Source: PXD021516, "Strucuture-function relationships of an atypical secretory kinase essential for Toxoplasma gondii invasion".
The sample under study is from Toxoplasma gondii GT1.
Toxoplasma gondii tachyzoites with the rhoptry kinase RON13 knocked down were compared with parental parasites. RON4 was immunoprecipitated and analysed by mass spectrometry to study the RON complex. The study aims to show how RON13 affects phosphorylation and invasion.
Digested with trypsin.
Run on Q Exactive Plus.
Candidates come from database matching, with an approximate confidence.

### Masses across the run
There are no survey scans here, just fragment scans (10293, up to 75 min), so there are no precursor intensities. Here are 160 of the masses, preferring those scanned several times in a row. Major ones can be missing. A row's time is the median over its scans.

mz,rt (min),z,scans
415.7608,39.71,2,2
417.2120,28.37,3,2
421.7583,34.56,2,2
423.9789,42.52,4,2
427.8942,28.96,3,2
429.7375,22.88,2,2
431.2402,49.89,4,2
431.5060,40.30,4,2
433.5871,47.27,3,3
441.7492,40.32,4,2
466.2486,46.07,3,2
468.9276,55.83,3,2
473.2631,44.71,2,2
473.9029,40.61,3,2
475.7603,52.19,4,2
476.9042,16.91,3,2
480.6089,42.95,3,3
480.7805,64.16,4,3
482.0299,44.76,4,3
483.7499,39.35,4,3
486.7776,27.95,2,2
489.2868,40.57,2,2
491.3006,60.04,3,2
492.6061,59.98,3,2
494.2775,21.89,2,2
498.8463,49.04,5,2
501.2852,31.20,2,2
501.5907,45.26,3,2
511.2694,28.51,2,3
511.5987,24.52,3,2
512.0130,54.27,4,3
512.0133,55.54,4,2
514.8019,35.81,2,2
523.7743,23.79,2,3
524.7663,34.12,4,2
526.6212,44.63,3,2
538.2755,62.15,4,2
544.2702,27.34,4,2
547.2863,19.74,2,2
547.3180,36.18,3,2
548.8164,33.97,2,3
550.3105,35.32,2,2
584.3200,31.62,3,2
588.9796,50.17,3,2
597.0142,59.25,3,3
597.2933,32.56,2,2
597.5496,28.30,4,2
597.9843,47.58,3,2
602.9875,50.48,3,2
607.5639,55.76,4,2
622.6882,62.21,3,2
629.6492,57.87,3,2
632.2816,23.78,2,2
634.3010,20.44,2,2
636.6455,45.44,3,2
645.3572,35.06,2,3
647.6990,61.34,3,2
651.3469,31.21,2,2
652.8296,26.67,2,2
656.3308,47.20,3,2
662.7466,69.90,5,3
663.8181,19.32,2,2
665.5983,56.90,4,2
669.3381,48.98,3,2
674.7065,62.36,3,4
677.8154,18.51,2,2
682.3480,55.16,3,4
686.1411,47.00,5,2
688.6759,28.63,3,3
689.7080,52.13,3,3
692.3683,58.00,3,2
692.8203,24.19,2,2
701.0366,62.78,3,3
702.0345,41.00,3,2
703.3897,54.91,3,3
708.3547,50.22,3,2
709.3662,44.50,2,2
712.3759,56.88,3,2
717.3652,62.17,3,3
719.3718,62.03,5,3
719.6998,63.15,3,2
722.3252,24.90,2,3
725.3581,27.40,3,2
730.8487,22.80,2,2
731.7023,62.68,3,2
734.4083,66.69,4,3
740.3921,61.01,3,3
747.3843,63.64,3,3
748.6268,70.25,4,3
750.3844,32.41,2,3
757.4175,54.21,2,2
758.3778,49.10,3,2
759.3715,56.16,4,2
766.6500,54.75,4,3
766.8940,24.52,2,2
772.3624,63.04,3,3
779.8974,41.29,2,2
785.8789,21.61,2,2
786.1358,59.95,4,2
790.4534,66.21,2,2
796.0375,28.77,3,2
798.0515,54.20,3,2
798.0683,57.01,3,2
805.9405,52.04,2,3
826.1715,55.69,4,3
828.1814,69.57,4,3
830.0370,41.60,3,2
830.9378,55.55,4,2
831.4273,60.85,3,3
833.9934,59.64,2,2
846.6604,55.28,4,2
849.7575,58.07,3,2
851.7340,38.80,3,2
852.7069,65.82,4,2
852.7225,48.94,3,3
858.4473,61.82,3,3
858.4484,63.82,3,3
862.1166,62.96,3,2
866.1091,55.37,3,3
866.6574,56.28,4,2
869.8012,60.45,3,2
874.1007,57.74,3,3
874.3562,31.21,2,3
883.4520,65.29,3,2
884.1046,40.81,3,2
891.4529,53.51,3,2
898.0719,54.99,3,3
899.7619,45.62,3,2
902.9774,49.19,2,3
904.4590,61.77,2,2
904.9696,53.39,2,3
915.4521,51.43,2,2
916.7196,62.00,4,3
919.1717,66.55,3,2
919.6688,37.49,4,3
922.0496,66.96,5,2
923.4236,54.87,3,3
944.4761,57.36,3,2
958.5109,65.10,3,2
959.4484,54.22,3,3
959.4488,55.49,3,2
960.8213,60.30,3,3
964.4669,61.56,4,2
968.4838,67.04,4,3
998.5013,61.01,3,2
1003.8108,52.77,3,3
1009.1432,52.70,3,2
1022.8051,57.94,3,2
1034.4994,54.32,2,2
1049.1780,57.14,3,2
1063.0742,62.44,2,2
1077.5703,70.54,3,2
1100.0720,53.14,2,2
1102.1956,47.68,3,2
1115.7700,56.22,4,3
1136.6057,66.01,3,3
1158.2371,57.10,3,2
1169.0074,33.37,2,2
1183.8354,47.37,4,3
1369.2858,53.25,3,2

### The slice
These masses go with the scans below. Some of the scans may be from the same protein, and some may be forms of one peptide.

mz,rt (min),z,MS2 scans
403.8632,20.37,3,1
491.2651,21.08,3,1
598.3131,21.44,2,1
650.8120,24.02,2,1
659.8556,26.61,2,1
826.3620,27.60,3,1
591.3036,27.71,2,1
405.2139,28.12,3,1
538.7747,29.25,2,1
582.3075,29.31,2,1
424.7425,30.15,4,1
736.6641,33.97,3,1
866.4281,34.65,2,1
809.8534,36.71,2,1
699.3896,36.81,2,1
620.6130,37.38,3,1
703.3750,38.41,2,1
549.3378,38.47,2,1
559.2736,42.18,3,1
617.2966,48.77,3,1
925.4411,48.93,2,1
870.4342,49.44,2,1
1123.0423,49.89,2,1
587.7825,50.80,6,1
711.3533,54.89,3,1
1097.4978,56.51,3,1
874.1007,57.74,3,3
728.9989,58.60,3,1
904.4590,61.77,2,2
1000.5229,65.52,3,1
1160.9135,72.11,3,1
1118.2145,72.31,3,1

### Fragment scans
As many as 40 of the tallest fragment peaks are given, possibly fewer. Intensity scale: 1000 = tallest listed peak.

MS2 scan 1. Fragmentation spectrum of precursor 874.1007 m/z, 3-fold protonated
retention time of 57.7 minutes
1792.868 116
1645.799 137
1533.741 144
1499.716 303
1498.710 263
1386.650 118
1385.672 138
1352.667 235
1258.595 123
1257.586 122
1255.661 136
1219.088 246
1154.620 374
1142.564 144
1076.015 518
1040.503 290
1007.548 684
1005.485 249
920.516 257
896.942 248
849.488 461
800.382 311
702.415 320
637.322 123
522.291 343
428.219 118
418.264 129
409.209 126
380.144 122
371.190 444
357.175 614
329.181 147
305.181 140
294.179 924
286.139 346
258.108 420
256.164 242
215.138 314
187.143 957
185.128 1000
Leading candidate: IAADVAASEFFLQDDKVYDLDFK, 0.99
Peak identities: b2 = 185.128 | b3 = 256.164 | int AAD = 258.108 | int ADV = 286.139 | y2 = 294.179 | int VAAS = 329.181 | int LQD = 357.175 | b4 = 371.190 | y3 = 409.209 | y4 = 522.291 | y5 = 637.322 | y6 = 800.382 | y14²⁺ = 896.942 | y17²⁺ = 1040.503 | y18²⁺ = 1076.015 | y9 = 1142.564 | y10 = 1257.586 | y10 iso1 = 1258.595 | y11 = 1385.672 | y13 = 1645.799 | y14 = 1792.868

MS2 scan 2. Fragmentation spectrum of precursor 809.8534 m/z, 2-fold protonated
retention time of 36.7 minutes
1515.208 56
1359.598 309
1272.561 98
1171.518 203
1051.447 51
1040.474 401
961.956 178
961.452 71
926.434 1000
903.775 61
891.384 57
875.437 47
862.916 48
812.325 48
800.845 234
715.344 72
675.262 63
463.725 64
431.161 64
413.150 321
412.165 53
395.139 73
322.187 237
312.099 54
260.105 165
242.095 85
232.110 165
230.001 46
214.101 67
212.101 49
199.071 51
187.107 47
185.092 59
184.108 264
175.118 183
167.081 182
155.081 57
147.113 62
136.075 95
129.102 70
Leading candidate: QMSTMNPNYTEFR, 0.99
Peak identities: immonium Y = 136.075 | y1 = 175.118 | int NP-CO = 184.108 | int NP = 212.101 | a2 = 232.110 | b2-H2O = 242.095 | b2 = 260.105 | y2 = 322.187 | b4-NH3 = 431.161 | y7²⁺ = 463.725 | b6-H2O = 675.262 | y5 = 715.344 | precursor-H2O²⁺ = 800.845 | y7 = 926.434 | y8 = 1040.474 | y9 = 1171.518 | y10 = 1272.561 | y11 = 1359.598

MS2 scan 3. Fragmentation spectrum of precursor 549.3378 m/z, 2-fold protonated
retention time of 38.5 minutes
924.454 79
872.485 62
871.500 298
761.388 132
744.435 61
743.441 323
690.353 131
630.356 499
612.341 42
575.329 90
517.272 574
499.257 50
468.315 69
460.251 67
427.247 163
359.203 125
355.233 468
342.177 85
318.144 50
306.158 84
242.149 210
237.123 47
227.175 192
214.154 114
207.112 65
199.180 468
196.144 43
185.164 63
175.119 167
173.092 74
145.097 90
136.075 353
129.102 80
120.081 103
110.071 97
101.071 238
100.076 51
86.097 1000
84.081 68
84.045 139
Leading candidate: IIQILGTPSR, 0.99
Peak identities: immonium Q-NH3 = 84.045 | immonium L/I = 86.097 | immonium Q = 101.071 | y1 = 175.119 | a2 = 199.180 | int IQ-CO = 214.154 | b2 = 227.175 | int IQ = 242.149 | y3-NH3 = 342.177 | b3 = 355.233 | y3 = 359.203 | y8-H2O²⁺ = 427.247 | y4 = 460.251 | b4 = 468.315 | y5-H2O = 499.257 | y5 = 517.272 | y6-H2O = 612.341 | y6 = 630.356 | y7 = 743.441 | y8 = 871.500

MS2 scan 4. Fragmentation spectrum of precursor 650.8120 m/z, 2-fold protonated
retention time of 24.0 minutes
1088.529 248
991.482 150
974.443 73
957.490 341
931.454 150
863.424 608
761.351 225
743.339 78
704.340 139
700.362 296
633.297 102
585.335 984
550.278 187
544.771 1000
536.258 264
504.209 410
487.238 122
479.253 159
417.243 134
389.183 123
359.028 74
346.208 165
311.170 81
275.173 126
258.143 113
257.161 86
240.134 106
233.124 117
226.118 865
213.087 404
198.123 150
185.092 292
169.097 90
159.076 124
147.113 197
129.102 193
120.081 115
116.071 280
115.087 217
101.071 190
Leading candidate: PDPQYDPAAAQK, 0.99
Peak identities: immonium Q = 101.071 | y1-H2O = 129.102 | y1 = 147.113 | int PA = 169.097 | a2 = 185.092 | int PQ-CO = 198.123 | b2 = 213.087 | int PQ = 226.118 | int PAA = 240.134 | y2-H2O = 257.161 | y2-NH3 = 258.143 | y2 = 275.173 | int PAAA = 311.170 | y3 = 346.208 | int PQY = 389.183 | y4 = 417.243 | y9-H2O²⁺ = 487.238 | int DPQY = 504.209 | y10-NH3²⁺ = 536.258 | y10²⁺ = 544.771 | y6 = 585.335 | y7 = 700.362 | y8 = 863.424 | y9 = 991.482 | y10 = 1088.529

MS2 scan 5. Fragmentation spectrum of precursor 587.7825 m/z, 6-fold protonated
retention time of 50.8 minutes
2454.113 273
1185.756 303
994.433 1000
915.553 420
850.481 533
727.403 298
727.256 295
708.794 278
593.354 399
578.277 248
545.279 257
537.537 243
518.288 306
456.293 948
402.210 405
Leading candidate: VGHHSTSDDSFQYRPSGELEAWGQSGIHPIAR, 0.60; or something else, 0.40
Peak identities: y4 = 456.293 | y10²⁺ = 518.288 | int QYRP = 545.279 | y5 = 593.354 | y8 = 850.481 | b18²⁺ = 994.433

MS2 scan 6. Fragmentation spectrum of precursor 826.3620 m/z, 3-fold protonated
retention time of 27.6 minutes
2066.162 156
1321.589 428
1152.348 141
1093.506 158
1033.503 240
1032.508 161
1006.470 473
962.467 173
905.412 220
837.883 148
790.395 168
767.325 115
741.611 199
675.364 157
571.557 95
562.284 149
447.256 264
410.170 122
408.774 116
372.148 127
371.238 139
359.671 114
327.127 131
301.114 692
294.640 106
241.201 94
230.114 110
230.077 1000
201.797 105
Leading candidate: DNAAGGPSEQTQGGNSTDDLDGSGVK, 0.90
Peak identities: b2 = 230.077 | int QT = 230.114 | b3 = 301.114 | b4 = 372.148 | y5 = 447.256 | y6 = 562.284 | y7 = 675.364 | y8 = 790.395 | y9 = 905.412 | y10 = 1006.470 | y11 = 1093.506 | y14 = 1321.589

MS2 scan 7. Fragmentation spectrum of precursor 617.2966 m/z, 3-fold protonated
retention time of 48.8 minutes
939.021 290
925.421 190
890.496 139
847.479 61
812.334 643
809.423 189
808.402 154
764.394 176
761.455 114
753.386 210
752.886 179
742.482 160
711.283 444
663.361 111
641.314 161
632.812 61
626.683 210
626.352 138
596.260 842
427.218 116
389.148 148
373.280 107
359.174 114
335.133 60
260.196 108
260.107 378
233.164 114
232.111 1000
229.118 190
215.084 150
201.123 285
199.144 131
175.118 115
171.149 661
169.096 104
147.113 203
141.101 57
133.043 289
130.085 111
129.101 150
Leading candidate: GNPTVEVDLLTDGGC(+57.02)FR, 0.90
Peak identities: immonium C(cam) = 133.043 | y1 = 175.118 | int PTVE = 427.218 | y5 = 596.260 | int PTVEVD = 641.314 | y6 = 711.283 | y7 = 812.334 | y8 = 925.421

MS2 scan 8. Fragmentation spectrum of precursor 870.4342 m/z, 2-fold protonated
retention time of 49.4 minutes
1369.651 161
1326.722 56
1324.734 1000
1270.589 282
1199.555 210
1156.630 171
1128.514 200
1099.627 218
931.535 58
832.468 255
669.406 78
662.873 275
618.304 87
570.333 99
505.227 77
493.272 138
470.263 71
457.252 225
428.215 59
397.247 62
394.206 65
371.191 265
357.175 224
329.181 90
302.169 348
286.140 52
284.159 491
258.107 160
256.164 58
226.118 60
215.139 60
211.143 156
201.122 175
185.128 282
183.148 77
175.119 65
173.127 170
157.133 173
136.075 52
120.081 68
Compared with scan 1, this peptide measures about 880.43 Da lighter. Recurring here: scan 1's b2, b3 and b4.
Leading candidate: IAADVAASEFFLQDDK, 0.90
Peak identities: immonium F = 120.081 | a2 = 157.133 | b2 = 185.128 | b3 = 256.164 | int AAD = 258.107 | int ADV = 286.140 | int VAAS = 329.181 | int LQD = 357.175 | b4 = 371.191 | b5 = 470.263 | y4 = 505.227 | y5 = 618.304 | y9 = 1128.514 | y10 = 1199.555 | y11 = 1270.589 | y12 = 1369.651

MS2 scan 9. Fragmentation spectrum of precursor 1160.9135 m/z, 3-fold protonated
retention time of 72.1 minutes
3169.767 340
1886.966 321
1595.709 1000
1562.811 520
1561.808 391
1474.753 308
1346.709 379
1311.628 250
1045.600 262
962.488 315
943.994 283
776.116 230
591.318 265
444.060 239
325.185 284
Leading candidate: KYGLDATNVGDEGGFAPNISGATEALDLLMEAIK, 0.60; or something else, 0.40
Peak identities: int PNI = 325.185 | y5 = 591.318 | b9 = 962.488 | y9 = 1045.600 | y12 = 1346.709 | y14 = 1474.753 | y15 = 1561.808 | y15 iso1 = 1562.811 | b16 = 1595.709

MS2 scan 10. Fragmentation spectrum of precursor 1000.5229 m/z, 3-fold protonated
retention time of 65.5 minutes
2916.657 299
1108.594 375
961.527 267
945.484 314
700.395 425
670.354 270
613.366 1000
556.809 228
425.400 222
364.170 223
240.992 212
Leading candidate: LPSGGPLPELFTFSQLELQNMSPAAQVK, 0.60; or something else, 0.40
Peak identities: y6 = 613.366 | y7 = 700.395 | y9 = 945.484 | b10 = 961.527 | b11 = 1108.594

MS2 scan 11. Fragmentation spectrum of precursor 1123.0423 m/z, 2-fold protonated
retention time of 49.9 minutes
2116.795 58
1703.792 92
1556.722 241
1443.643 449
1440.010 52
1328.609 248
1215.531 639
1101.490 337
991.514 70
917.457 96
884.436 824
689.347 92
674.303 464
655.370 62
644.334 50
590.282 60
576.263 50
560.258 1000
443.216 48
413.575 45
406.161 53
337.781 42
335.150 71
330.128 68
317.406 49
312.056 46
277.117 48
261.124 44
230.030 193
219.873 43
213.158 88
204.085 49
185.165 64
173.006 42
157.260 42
Leading candidate: VLAEEFLDINGC(+57.02)PINPQC(+57.02)R, 0.99
Peak identities: a2 = 185.165 | b2 = 213.158 | int EF = 277.117 | int AEE = 330.128 | y2 = 335.150 | int EEF = 406.161 | y4 = 560.258 | y5 = 674.303 | b6 = 689.347 | y7 = 884.436 | b8 = 917.457 | y9 = 1101.490 | y10 = 1215.531 | y11 = 1328.609 | y12 = 1443.643 | y13 = 1556.722 | y14 = 1703.792

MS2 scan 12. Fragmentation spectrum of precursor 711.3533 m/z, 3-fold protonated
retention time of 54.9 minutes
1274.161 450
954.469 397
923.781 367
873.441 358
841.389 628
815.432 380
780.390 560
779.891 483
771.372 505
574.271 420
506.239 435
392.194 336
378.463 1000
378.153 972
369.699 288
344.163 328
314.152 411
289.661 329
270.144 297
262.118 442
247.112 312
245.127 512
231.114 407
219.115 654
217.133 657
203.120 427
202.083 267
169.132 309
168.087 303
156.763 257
Leading candidate: MVM(+15.99)PVPFFNVINGGSHAGNK, 0.50; or M(+15.99)VMPVPFFNVINGGSHAGNK, 0.40
The doubt is over which residue is modified.
Peak identities for the first candidate: int GGS = 202.083 | a2 = 203.120 | b2 = 231.114 | b3-CH4SO = 314.152 | int VM(+15.99)P = 344.163 | b3 = 378.153 | int PFF = 392.194 | int PFFN = 506.239 | b5 = 574.271 | y15-NH3²⁺ = 771.372 | y15²⁺ = 779.891 | y15²⁺ iso1 = 780.390 | y9 = 841.389 | y10 = 954.469

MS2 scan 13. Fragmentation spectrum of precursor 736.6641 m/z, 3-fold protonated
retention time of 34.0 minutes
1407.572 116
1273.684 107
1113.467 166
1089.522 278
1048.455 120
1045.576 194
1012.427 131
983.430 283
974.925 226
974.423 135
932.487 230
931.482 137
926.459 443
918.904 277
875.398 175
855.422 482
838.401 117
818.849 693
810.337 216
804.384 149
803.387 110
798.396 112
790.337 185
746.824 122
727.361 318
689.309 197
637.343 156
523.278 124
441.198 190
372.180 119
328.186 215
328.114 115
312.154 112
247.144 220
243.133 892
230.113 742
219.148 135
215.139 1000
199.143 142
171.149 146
Leading candidate: IEESLGSDC(+57.02)QYAGAGFRHPN, 0.99
Peak identities: a2 = 215.139 | y2 = 230.113 | b2 = 243.133 | b3 = 372.180 | b4-H2O = 441.198 | y4 = 523.278 | y12²⁺ = 689.309 | y6 = 727.361 | y13²⁺ = 746.824 | y14²⁺ = 790.337 | y7 = 798.396 | y15-NH3²⁺ = 810.337 | y15²⁺ = 818.849 | y8-NH3 = 838.401 | y8 = 855.422 | y16²⁺ = 875.398 | y17²⁺ = 918.904 | y9 = 926.459 | y18-H2O²⁺ = 974.423 | y18-NH3²⁺ = 974.925 | y18²⁺ = 983.430 | y10 = 1089.522

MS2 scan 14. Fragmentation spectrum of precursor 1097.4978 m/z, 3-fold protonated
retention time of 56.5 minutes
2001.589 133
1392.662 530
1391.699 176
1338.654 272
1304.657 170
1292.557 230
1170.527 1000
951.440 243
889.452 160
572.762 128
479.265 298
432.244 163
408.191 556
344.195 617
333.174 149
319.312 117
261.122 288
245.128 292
Leading candidate: YPFVSIEDPFDQDDFHSYAQLTNEVGEK, 0.90
Peak identities: int PF = 245.128 | b2 = 261.122 | y3 = 333.174 | int PFV = 344.195 | b3 = 408.191 | y4 = 432.244 | y8 = 889.452 | b8 = 951.440 | y20²⁺ = 1170.527 | y22²⁺ = 1292.557 | y12 = 1338.654

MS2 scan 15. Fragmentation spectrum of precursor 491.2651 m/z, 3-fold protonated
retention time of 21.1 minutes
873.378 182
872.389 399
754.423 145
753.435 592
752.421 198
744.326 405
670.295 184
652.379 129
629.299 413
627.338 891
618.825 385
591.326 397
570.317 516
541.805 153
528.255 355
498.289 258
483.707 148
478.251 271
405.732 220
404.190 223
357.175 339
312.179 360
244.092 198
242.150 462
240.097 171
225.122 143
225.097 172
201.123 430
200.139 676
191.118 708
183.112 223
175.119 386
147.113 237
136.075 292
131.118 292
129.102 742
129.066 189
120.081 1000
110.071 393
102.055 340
Leading candidate: AFNGSGKPIDRGPR, 0.90
Peak identities: immonium F = 120.081 | y1 = 175.119 | a2 = 191.118 | y7²⁺ = 405.732 | y9²⁺ = 498.289 | y10²⁺ = 541.805 | y11²⁺ = 570.317 | y12-NH3²⁺ = 618.825 | y12²⁺ = 627.338
Probable second peptide in the scan: IQDLQQDTSEHR [z=3] - b2 = 242.150 | y2 = 312.179 | b3 = 357.175 | y4 = 528.255 | y5 = 629.299 | y6 = 744.326 | y7 = 872.389

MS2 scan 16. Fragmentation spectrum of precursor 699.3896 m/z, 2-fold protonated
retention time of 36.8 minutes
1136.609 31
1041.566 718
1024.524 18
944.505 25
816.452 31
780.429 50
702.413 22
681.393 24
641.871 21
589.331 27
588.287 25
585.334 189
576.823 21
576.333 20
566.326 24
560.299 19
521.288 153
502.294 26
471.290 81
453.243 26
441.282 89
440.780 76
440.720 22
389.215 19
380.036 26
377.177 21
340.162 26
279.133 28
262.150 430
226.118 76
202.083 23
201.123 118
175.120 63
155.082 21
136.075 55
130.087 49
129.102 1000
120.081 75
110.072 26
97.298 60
Leading candidate: DIKPQNLLVDSR, 0.99
Peak identities: y1 = 175.120 | a2 = 201.123 | int PQ = 226.118 | y2 = 262.150 | int PQN = 340.162 | y3 = 377.177 | int PQNL = 453.243 | b9-H2O²⁺ = 502.294 | y9²⁺ = 521.288 | b10-NH3²⁺ = 560.299 | int PQNLL = 566.326 | y10-H2O²⁺ = 576.333 | y10-NH3²⁺ = 576.823 | y10²⁺ = 585.334 | y5 = 589.331 | y11²⁺ = 641.871 | y6 = 702.413 | y7 = 816.452 | y8 = 944.505 | y9-NH3 = 1024.524 | y9 = 1041.566 | b10 = 1136.609

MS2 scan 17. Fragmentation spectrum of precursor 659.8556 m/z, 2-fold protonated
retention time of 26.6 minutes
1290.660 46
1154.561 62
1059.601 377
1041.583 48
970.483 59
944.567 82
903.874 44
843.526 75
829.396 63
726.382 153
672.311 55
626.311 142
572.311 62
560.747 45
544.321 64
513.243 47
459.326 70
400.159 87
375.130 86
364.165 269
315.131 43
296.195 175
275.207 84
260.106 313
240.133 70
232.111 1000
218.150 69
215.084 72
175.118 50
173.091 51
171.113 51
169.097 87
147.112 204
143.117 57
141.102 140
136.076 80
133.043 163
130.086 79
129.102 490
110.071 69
Leading candidate: C(+57.02)VDTGEVVAIKK, 0.99
Peak identities: y1-H2O = 129.102 | y1-NH3 = 130.086 | a1 = 133.043 | int VA-CO = 143.117 | y1 = 147.112 | int VA = 171.113 | a2 = 232.111 | b2 = 260.106 | y2 = 275.207 | b3 = 375.130 | y4 = 459.326 | y8 = 843.526 | y9 = 944.567 | y10-H2O = 1041.583 | y10 = 1059.601

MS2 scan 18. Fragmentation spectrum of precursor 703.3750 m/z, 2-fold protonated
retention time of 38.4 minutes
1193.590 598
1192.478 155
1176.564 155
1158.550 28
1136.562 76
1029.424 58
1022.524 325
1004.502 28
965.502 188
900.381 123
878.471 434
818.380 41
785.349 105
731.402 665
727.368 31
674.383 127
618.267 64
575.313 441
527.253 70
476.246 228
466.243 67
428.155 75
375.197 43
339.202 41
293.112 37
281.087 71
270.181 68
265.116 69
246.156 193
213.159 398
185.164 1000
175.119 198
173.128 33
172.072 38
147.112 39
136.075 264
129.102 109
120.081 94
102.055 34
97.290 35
Leading candidate: VLGNGSFGVVTEAR, 0.99
Peak identities: immonium E = 102.055 | immonium F = 120.081 | int GN = 172.072 | y1 = 175.119 | a2 = 185.164 | b2 = 213.159 | y2 = 246.156 | b3 = 270.181 | y3 = 375.197 | y4 = 476.246 | y5 = 575.313 | y6 = 674.383 | y7 = 731.402 | y8 = 878.471 | y9 = 965.502 | y10 = 1022.524 | y11 = 1136.562 | y12-NH3 = 1176.564 | y12 = 1193.590

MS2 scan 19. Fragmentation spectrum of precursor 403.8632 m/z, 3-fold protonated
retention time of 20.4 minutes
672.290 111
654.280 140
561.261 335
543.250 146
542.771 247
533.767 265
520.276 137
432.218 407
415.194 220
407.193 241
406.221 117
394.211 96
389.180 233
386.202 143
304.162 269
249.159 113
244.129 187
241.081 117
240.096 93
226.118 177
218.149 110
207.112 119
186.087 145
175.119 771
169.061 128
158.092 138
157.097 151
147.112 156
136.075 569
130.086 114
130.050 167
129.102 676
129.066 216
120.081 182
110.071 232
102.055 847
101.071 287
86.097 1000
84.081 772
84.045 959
Leading candidate: DKYLEEQER, 0.99
Peak identities: immonium E-H2O = 84.045 | immonium K-NH3 = 84.081 | immonium L/I = 86.097 | immonium Q = 101.071 | immonium E = 102.055 | immonium Y = 136.075 | y1-NH3 = 158.092 | y1 = 175.119 | b2-H2O = 226.118 | b2 = 244.129 | y2 = 304.162 | b3-H2O = 389.180 | b3 = 407.193 | y3-NH3 = 415.194 | y3 = 432.218 | b4 = 520.276 | y4-H2O = 543.250 | y4 = 561.261 | y5-H2O = 672.290

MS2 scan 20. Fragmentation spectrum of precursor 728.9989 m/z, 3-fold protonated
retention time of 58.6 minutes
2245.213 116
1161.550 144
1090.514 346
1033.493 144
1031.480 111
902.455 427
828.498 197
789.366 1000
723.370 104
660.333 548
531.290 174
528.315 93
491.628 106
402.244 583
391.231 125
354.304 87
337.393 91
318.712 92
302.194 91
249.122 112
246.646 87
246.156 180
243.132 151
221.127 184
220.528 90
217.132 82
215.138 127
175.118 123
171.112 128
Leading candidate: VDDGTLEYMAGMLEEEGVAR, 0.99
Peak identities: int VA = 171.112 | y1 = 175.118 | int TL = 215.138 | int LE = 243.132 | y2 = 246.156 | y4 = 402.244 | y5 = 531.290 | y6 = 660.333 | y7 = 789.366 | y8 = 902.455 | y9 = 1033.493 | y10 = 1090.514 | y11 = 1161.550

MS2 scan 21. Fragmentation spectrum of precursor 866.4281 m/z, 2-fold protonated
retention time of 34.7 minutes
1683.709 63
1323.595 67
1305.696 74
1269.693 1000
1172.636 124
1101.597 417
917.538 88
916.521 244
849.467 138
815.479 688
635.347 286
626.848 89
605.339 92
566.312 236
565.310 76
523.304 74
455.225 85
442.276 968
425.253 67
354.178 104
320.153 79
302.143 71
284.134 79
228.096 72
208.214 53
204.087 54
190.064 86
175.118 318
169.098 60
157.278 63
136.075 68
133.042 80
Leading candidate: GSTGC(+57.02)PAGQTPLYPAVR, 0.99
Peak identities: immonium C(cam) = 133.042 | immonium Y = 136.075 | int PA = 169.098 | y1 = 175.118 | b3-H2O = 228.096 | int PAGQ = 354.178 | y4-NH3 = 425.253 | y4 = 442.276 | int PAGQT = 455.225 | y5 = 605.339 | y12²⁺ = 635.347 | y7 = 815.479 | y8 = 916.521 | y10 = 1101.597 | y11 = 1172.636 | y12 = 1269.693

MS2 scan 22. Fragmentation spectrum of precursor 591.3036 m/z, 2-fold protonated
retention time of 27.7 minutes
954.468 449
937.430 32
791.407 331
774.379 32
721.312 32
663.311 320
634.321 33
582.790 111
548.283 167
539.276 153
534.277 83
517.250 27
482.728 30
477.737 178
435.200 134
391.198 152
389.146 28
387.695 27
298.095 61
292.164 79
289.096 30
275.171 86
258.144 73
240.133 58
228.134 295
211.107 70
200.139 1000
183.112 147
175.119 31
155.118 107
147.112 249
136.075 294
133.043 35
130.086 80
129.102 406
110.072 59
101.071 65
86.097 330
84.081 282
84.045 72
Leading candidate: NLYKDLC(+57.02)QK, 0.99
Peak identities: immonium Q-NH3 = 84.045 | immonium K-NH3 = 84.081 | immonium L/I = 86.097 | immonium Q = 101.071 | y1-H2O = 129.102 | y1-NH3 = 130.086 | immonium C(cam) = 133.043 | immonium Y = 136.075 | y1 = 147.112 | a2 = 200.139 | b2-NH3 = 211.107 | b2 = 228.134 | y2-NH3 = 258.144 | y2 = 275.171 | int C(+57.02)Q = 289.096 | int YK = 292.164 | y6-NH3²⁺ = 387.695 | int DLC(+57.02) = 389.146 | b3 = 391.198 | y3 = 435.200 | y7²⁺ = 477.737 | y8²⁺ = 534.277 | y4 = 548.283 | precursor-NH3²⁺ = 582.790 | b5 = 634.321 | y5 = 663.311 | y6-NH3 = 774.379 | y6 = 791.407 | y7-NH3 = 937.430 | y7 = 954.468

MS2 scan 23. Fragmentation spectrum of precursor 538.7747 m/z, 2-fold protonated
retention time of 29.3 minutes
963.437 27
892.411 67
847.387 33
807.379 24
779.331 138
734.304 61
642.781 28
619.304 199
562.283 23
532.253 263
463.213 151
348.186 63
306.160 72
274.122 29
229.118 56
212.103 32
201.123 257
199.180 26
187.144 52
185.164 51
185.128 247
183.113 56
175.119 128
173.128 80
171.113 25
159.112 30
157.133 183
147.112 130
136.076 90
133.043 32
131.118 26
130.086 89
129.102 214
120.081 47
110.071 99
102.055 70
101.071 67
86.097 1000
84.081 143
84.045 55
Leading candidate: IALC(+57.02)GVN(+0.98)GSGK, 0.99
Peak identities: immonium K-NH3 = 84.081 | immonium L/I = 86.097 | y1-H2O = 129.102 | y1-NH3 = 130.086 | immonium C(cam) = 133.043 | y1 = 147.112 | a2 = 157.133 | b2 = 185.128 | int LC(+57.02) = 274.122 | y4 = 348.186 | y5 = 463.213 | y6 = 562.283 | y7 = 619.304 | y8 = 779.331 | y9 = 892.411

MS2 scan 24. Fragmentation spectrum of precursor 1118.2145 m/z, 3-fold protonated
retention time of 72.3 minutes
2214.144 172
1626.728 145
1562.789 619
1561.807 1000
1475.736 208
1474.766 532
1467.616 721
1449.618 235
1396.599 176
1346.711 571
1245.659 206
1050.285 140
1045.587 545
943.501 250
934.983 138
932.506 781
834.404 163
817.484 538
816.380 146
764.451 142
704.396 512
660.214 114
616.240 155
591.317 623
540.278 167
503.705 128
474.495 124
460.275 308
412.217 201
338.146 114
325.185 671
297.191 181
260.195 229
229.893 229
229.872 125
Leading candidate: YGLDATNVGDEGGFAPNISGATEALDLLMEAIK, 0.90
Peak identities: y2 = 260.195 | int PNI = 325.185 | int PNIS = 412.217 | y4 = 460.275 | int PNISGA = 540.278 | y5 = 591.317 | y6 = 704.396 | b8-H2O = 816.380 | y7 = 817.484 | b8 = 834.404 | y8 = 932.506 | y18-NH3²⁺ = 934.983 | y18²⁺ = 943.501 | y9 = 1045.587 | y11 = 1245.659 | y12 = 1346.711 | b14 = 1396.599 | b15-H2O = 1449.618 | b15 = 1467.616 | y14 = 1474.766 | y15 = 1561.807

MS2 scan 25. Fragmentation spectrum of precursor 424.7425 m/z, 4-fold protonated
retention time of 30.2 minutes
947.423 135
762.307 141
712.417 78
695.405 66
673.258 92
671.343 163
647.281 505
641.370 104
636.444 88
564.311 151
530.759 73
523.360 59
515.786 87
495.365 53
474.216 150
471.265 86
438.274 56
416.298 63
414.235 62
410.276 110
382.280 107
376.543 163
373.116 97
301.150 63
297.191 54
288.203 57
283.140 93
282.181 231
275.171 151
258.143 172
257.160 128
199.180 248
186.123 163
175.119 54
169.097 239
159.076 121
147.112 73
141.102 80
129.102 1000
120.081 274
Leading candidate: IIKPALIGKDPC(+57.02)DQK, 0.99
Peak identities: y1-H2O = 129.102 | y1 = 147.112 | a2 = 199.180 | y2-H2O = 257.160 | y2-NH3 = 258.143 | y2 = 275.171 | int PAL = 282.181 | int KPA = 297.191 | int GKD = 301.150 | int DPC(+57.02) = 373.116 | int IKPA = 410.276 | int IGKD = 414.235 | y8²⁺ = 474.216 | a5 = 495.365 | b5 = 523.360 | y9²⁺ = 530.759 | b6 = 636.444 | y5 = 647.281 | y12²⁺ = 671.343 | y6 = 762.307 | y8 = 947.423

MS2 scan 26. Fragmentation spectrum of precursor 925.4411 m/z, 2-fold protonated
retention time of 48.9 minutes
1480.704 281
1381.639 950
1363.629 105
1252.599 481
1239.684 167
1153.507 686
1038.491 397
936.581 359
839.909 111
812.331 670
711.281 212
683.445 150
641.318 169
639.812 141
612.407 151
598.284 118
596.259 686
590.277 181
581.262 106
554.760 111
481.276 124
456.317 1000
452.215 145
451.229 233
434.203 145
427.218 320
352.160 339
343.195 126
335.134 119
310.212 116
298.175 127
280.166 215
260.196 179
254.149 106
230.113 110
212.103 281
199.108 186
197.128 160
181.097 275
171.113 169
The same neutral mass as scan 7, in a different charge state and at about the same time. Recurring here: that scan's y5, y6 and y7.
Leading candidate: GNPTVEVDLLTDGGC(+57.02)FR, 0.99
Peak identities: int PT-CO = 171.113 | int PT-H2O = 181.097 | int PT = 199.108 | int NP = 212.103 | int PTV-H2O = 280.166 | int PTV = 298.175 | b4-H2O = 352.160 | int PTVE = 427.218 | b5-H2O = 451.229 | b5-NH3 = 452.215 | b6-NH3 = 581.262 | y5 = 596.259 | b6 = 598.284 | y6 = 711.281 | y7 = 812.331 | y15²⁺ = 839.909 | y9 = 1038.491 | y11 = 1252.599 | y12-H2O = 1363.629 | y12 = 1381.639 | y13 = 1480.704

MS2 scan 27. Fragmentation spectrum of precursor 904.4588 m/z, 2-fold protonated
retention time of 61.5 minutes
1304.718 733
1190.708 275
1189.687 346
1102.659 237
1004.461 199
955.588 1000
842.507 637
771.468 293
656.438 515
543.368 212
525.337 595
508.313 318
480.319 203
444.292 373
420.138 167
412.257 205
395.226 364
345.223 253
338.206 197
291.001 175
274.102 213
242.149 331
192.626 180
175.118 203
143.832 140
Leading candidate: SGETEDSFIADLVVGLR, 0.99
Peak identities: y1 = 175.118 | b3 = 274.102 | y3 = 345.223 | y4 = 444.292 | y6 = 656.438 | y7 = 771.468 | y8 = 842.507 | y9 = 955.588 | y10 = 1102.659 | y11 = 1189.687 | y12 = 1304.718

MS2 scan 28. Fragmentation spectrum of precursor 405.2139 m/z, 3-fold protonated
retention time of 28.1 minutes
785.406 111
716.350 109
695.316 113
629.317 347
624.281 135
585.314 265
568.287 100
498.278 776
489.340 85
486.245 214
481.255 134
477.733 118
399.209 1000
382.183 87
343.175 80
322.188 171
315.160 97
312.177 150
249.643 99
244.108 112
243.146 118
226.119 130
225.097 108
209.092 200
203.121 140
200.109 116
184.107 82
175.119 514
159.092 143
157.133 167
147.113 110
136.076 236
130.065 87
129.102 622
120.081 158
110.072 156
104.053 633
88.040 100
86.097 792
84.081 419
Leading candidate: NKWGVMVSHR, 0.98
Peak identities: immonium K-NH3 = 84.081 | immonium M = 104.053 | immonium H = 110.072 | immonium W = 159.092 | y1 = 175.119 | y3²⁺ = 200.109 | int SH = 225.097 | b2-NH3 = 226.119 | b2 = 243.146 | int WG = 244.108 | y4²⁺ = 249.643 | y2 = 312.177 | y5²⁺ = 315.160 | int WGV = 343.175 | y3-NH3 = 382.183 | y3 = 399.209 | y8-NH3²⁺ = 477.733 | y4-NH3 = 481.255 | b4 = 486.245 | y4 = 498.278 | b5-NH3 = 568.287 | b5 = 585.314 | y5 = 629.317 | b6 = 716.350 | y7 = 785.406

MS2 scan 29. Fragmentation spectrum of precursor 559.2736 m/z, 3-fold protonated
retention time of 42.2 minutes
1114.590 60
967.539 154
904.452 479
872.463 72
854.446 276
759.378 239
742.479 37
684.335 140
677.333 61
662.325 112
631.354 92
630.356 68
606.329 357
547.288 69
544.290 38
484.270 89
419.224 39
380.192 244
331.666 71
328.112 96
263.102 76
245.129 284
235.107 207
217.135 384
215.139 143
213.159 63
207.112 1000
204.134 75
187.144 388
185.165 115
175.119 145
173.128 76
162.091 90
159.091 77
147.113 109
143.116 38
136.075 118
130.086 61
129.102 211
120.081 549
Leading candidate: SFDDPFLGLHQNSAK, 0.99
Peak identities: immonium F = 120.081 | y1-H2O = 129.102 | y1-NH3 = 130.086 | y1 = 147.113 | a2 = 207.112 | int PF-CO = 217.135 | b2 = 235.107 | int PF = 245.129 | int FD = 263.102 | int DDP = 328.112 | y4 = 419.224 | y9²⁺ = 484.270 | y5 = 547.288 | y11²⁺ = 606.329 | y6 = 684.335 | y8 = 854.446 | y9 = 967.539 | y10 = 1114.590

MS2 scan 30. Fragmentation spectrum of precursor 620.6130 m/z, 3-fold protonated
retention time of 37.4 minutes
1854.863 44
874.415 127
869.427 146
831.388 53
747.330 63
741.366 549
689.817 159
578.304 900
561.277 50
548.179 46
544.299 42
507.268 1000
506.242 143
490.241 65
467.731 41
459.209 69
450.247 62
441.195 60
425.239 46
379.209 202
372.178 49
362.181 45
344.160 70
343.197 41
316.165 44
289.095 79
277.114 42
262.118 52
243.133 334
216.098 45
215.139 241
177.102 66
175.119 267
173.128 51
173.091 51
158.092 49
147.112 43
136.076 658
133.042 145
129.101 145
Relative to scan 13, the neutral mass is about 348.15 Da lighter. The peaks in common include scan 13's b2 and b3. Shifted by that mass: that scan's y4 to 175.119 (y1 here), y6 to 379.209 (y3 here), y7 to 450.247 (y4 here), y8 to 507.268 (y5 here), y9 to 578.304 (y6 here).
Leading candidate: IEESLGSDC(+57.02)QYAGAGFR, 0.99
Peak identities: immonium C(cam) = 133.042 | immonium Y = 136.076 | y1-NH3 = 158.092 | y1 = 175.119 | a2 = 215.139 | b2 = 243.133 | int C(+57.02)Q = 289.095 | y3-NH3 = 362.181 | b3 = 372.178 | y3 = 379.209 | b4-H2O = 441.195 | y4 = 450.247 | b4 = 459.209 | y5-NH3 = 490.241 | y5 = 507.268 | y6-NH3 = 561.277 | y6 = 578.304 | y7 = 741.366 | y8 = 869.427

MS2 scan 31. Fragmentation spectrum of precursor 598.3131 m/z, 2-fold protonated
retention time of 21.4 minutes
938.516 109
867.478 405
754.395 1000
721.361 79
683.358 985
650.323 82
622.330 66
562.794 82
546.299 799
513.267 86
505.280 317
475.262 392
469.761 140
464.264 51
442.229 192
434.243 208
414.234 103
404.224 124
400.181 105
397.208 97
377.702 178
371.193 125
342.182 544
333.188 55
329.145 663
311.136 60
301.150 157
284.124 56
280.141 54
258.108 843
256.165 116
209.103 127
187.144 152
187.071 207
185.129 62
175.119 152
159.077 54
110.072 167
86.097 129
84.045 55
Leading candidate: ADAALAHAAAASR, 0.99
Peak identities: immonium L/I = 86.097 | immonium H = 110.072 | a2 = 159.077 | y1 = 175.119 | int AL = 185.129 | b2 = 187.071 | int AH = 209.103 | int AAL = 256.165 | b3 = 258.108 | int AHA = 280.141 | a4 = 301.150 | b4-H2O = 311.136 | b4 = 329.145 | y3 = 333.188 | y7²⁺ = 342.182 | int DAAL = 371.193 | y8²⁺ = 377.702 | y4 = 404.224 | a5 = 414.234 | y9²⁺ = 434.243 | b5 = 442.229 | y10²⁺ = 469.761 | y5 = 475.262 | y11²⁺ = 505.280 | b6 = 513.267 | y6 = 546.299 | y12²⁺ = 562.794 | a7 = 622.330 | b7 = 650.323 | y7 = 683.358 | b8 = 721.361 | y8 = 754.395 | y9 = 867.478 | y10 = 938.516

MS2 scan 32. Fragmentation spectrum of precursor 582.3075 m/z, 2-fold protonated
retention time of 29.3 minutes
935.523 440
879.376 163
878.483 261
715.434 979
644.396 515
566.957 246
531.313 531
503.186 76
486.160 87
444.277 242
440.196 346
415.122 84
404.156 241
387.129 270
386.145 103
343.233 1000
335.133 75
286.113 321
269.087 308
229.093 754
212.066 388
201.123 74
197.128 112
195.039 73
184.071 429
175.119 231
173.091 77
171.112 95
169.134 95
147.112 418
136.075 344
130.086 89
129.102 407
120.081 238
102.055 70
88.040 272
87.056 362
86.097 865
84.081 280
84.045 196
Leading candidate: NNGYAISTPVK, 0.99
Peak identities: immonium K-NH3 = 84.081 | immonium L/I = 86.097 | a1 = 87.056 | y1-H2O = 129.102 | y1-NH3 = 130.086 | immonium Y = 136.075 | y1 = 147.112 | int PV-CO = 169.134 | int PV = 197.128 | int IS = 201.123 | b2-NH3 = 212.066 | b2 = 229.093 | b3-NH3 = 269.087 | b3 = 286.113 | int NGY = 335.133 | y3 = 343.233 | y4 = 444.277 | b5-NH3 = 503.186 | y5 = 531.313 | y6 = 644.396 | y7 = 715.434 | y9 = 935.523

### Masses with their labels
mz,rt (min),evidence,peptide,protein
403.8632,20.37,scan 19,DKYLEEQER,Vacuolar proton pump subunit B (A0A125YPJ0)
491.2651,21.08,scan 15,AFNGSGKPIDRGPR,Vacuolar proton pump subunit B (A0A125YPJ0)
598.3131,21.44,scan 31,ADAALAHAAAASR,Vacuolar proton pump subunit B (A0A125YPJ0)
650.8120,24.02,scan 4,PDPQYDPAAAQK,Putative cell-cycle-associated protein kinase GSK (A0A125YY75)
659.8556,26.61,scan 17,C(+57.02)VDTGEVVAIKK,Putative cell-cycle-associated protein kinase GSK (A0A125YY75)
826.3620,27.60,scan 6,DNAAGGPSEQTQGGNSTDDLDGSGVK,ATP-binding cassette sub-family F member 1 (A0A125YVQ3)
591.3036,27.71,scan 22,NLYKDLC(+57.02)QK,ENO2
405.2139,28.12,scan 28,NKWGVMVSHR,ENO2
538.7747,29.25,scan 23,IALC(+57.02)GVN(+0.98)GSGK,ATP-binding cassette sub-family F member 1 (A0A125YVQ3)
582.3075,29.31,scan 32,NNGYAISTPVK,2-oxoisovalerate dehydrogenase subunit alpha (S7W6J0)
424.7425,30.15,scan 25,IIKPALIGKDPC(+57.02)DQK,ENO2
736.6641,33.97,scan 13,IEESLGSDC(+57.02)QYAGAGFRHPN,ENO2
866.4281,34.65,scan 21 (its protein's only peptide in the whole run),GSTGC(+57.02)PAGQTPLYPAVR,Uncharacterized protein (S7UP66) (rests on one peptide)
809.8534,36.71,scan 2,QMSTMNPNYTEFR,Putative cell-cycle-associated protein kinase GSK (A0A125YY75)
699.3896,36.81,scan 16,DIKPQNLLVDSR,Putative cell-cycle-associated protein kinase GSK (A0A125YY75)
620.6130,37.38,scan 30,IEESLGSDC(+57.02)QYAGAGFR,ENO2
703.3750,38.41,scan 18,VLGNGSFGVVTEAR,Putative cell-cycle-associated protein kinase GSK (A0A125YY75)
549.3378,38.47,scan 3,IIQILGTPSR,Putative cell-cycle-associated protein kinase GSK (A0A125YY75)
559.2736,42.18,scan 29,SFDDPFLGLHQNSAK,ATP-binding cassette sub-family F member 1 (A0A125YVQ3)
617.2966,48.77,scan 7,GNPTVEVDLLTDGGC(+57.02)FR,ENO2
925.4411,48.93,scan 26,GNPTVEVDLLTDGGC(+57.02)FR,ENO2
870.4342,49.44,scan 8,IAADVAASEFFLQDDK,ENO2
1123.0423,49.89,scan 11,VLAEEFLDINGC(+57.02)PINPQC(+57.02)R,Vacuolar proton pump subunit B (A0A125YPJ0)
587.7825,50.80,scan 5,VGHHSTSDDSFQYRPSGELEAWGQSGIHPIAR (uncertain),"2-oxoisovalerate dehydrogenase subunit alpha (S7W6J0), if the peptide is right"
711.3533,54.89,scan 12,MVM(+15.99)PVPFFNVINGGSHAGNK (site uncertain),ENO2
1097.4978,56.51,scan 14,YPFVSIEDPFDQDDFHSYAQLTNEVGEK,ENO2
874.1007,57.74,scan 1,IAADVAASEFFLQDDKVYDLDFK,ENO2
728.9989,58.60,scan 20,VDDGTLEYMAGMLEEEGVAR,ATP-binding cassette sub-family F member 1 (A0A125YVQ3)
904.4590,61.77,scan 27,SGETEDSFIADLVVGLR,ENO2 (or a close relative)
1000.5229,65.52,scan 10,LPSGGPLPELFTFSQLELQNMSPAAQVK (uncertain),"Putative cell-cycle-associated protein kinase GSK (A0A125YY75), if the peptide is right"
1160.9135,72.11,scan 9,KYGLDATNVGDEGGFAPNISGATEALDLLMEAIK (uncertain),"ENO2, if the peptide is right"
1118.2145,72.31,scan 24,YGLDATNVGDEGGFAPNISGATEALDLLMEAIK,ENO2

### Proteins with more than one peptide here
- Scans 1, 7, 8, 12, 13, 14, 22, 24, 25, 26, 27, 28 and 30: 12 peptides of Enolase 2 (ENO2, Q9BPL7). These scans cover residues 17-33, 73-87, 150-169, 207-239, 249-271, 288-324, 375-401 and 425-444 of its 444 residues. 1 of the peptides could also come from a close relative. Scan 9 may belong here too.
- Scans 2, 3, 4, 16, 17 and 18: 6 peptides of Putative cell-cycle-associated protein kinase GSK (TGGT1_265330, A0A125YY75). These scans cover residues 2-13, 52-77, 176-187, 264-273 and 275-287 of its 394 residues. Scan 10 may belong here too.
- Scans 6, 20, 23 and 29: 4 peptides of ATP-binding cassette sub-family F member 1 (TGGT1_318710, A0A125YVQ3). These scans cover residues 20-39, 84-109, 139-153 and 615-625 of its 811 residues.
- Scans 11, 15, 19 and 31: 4 peptides of Vacuolar proton pump subunit B (TGGT1_219800, A0A125YPJ0). These scans cover residues 8-20, 114-146 and 489-497 of its 505 residues.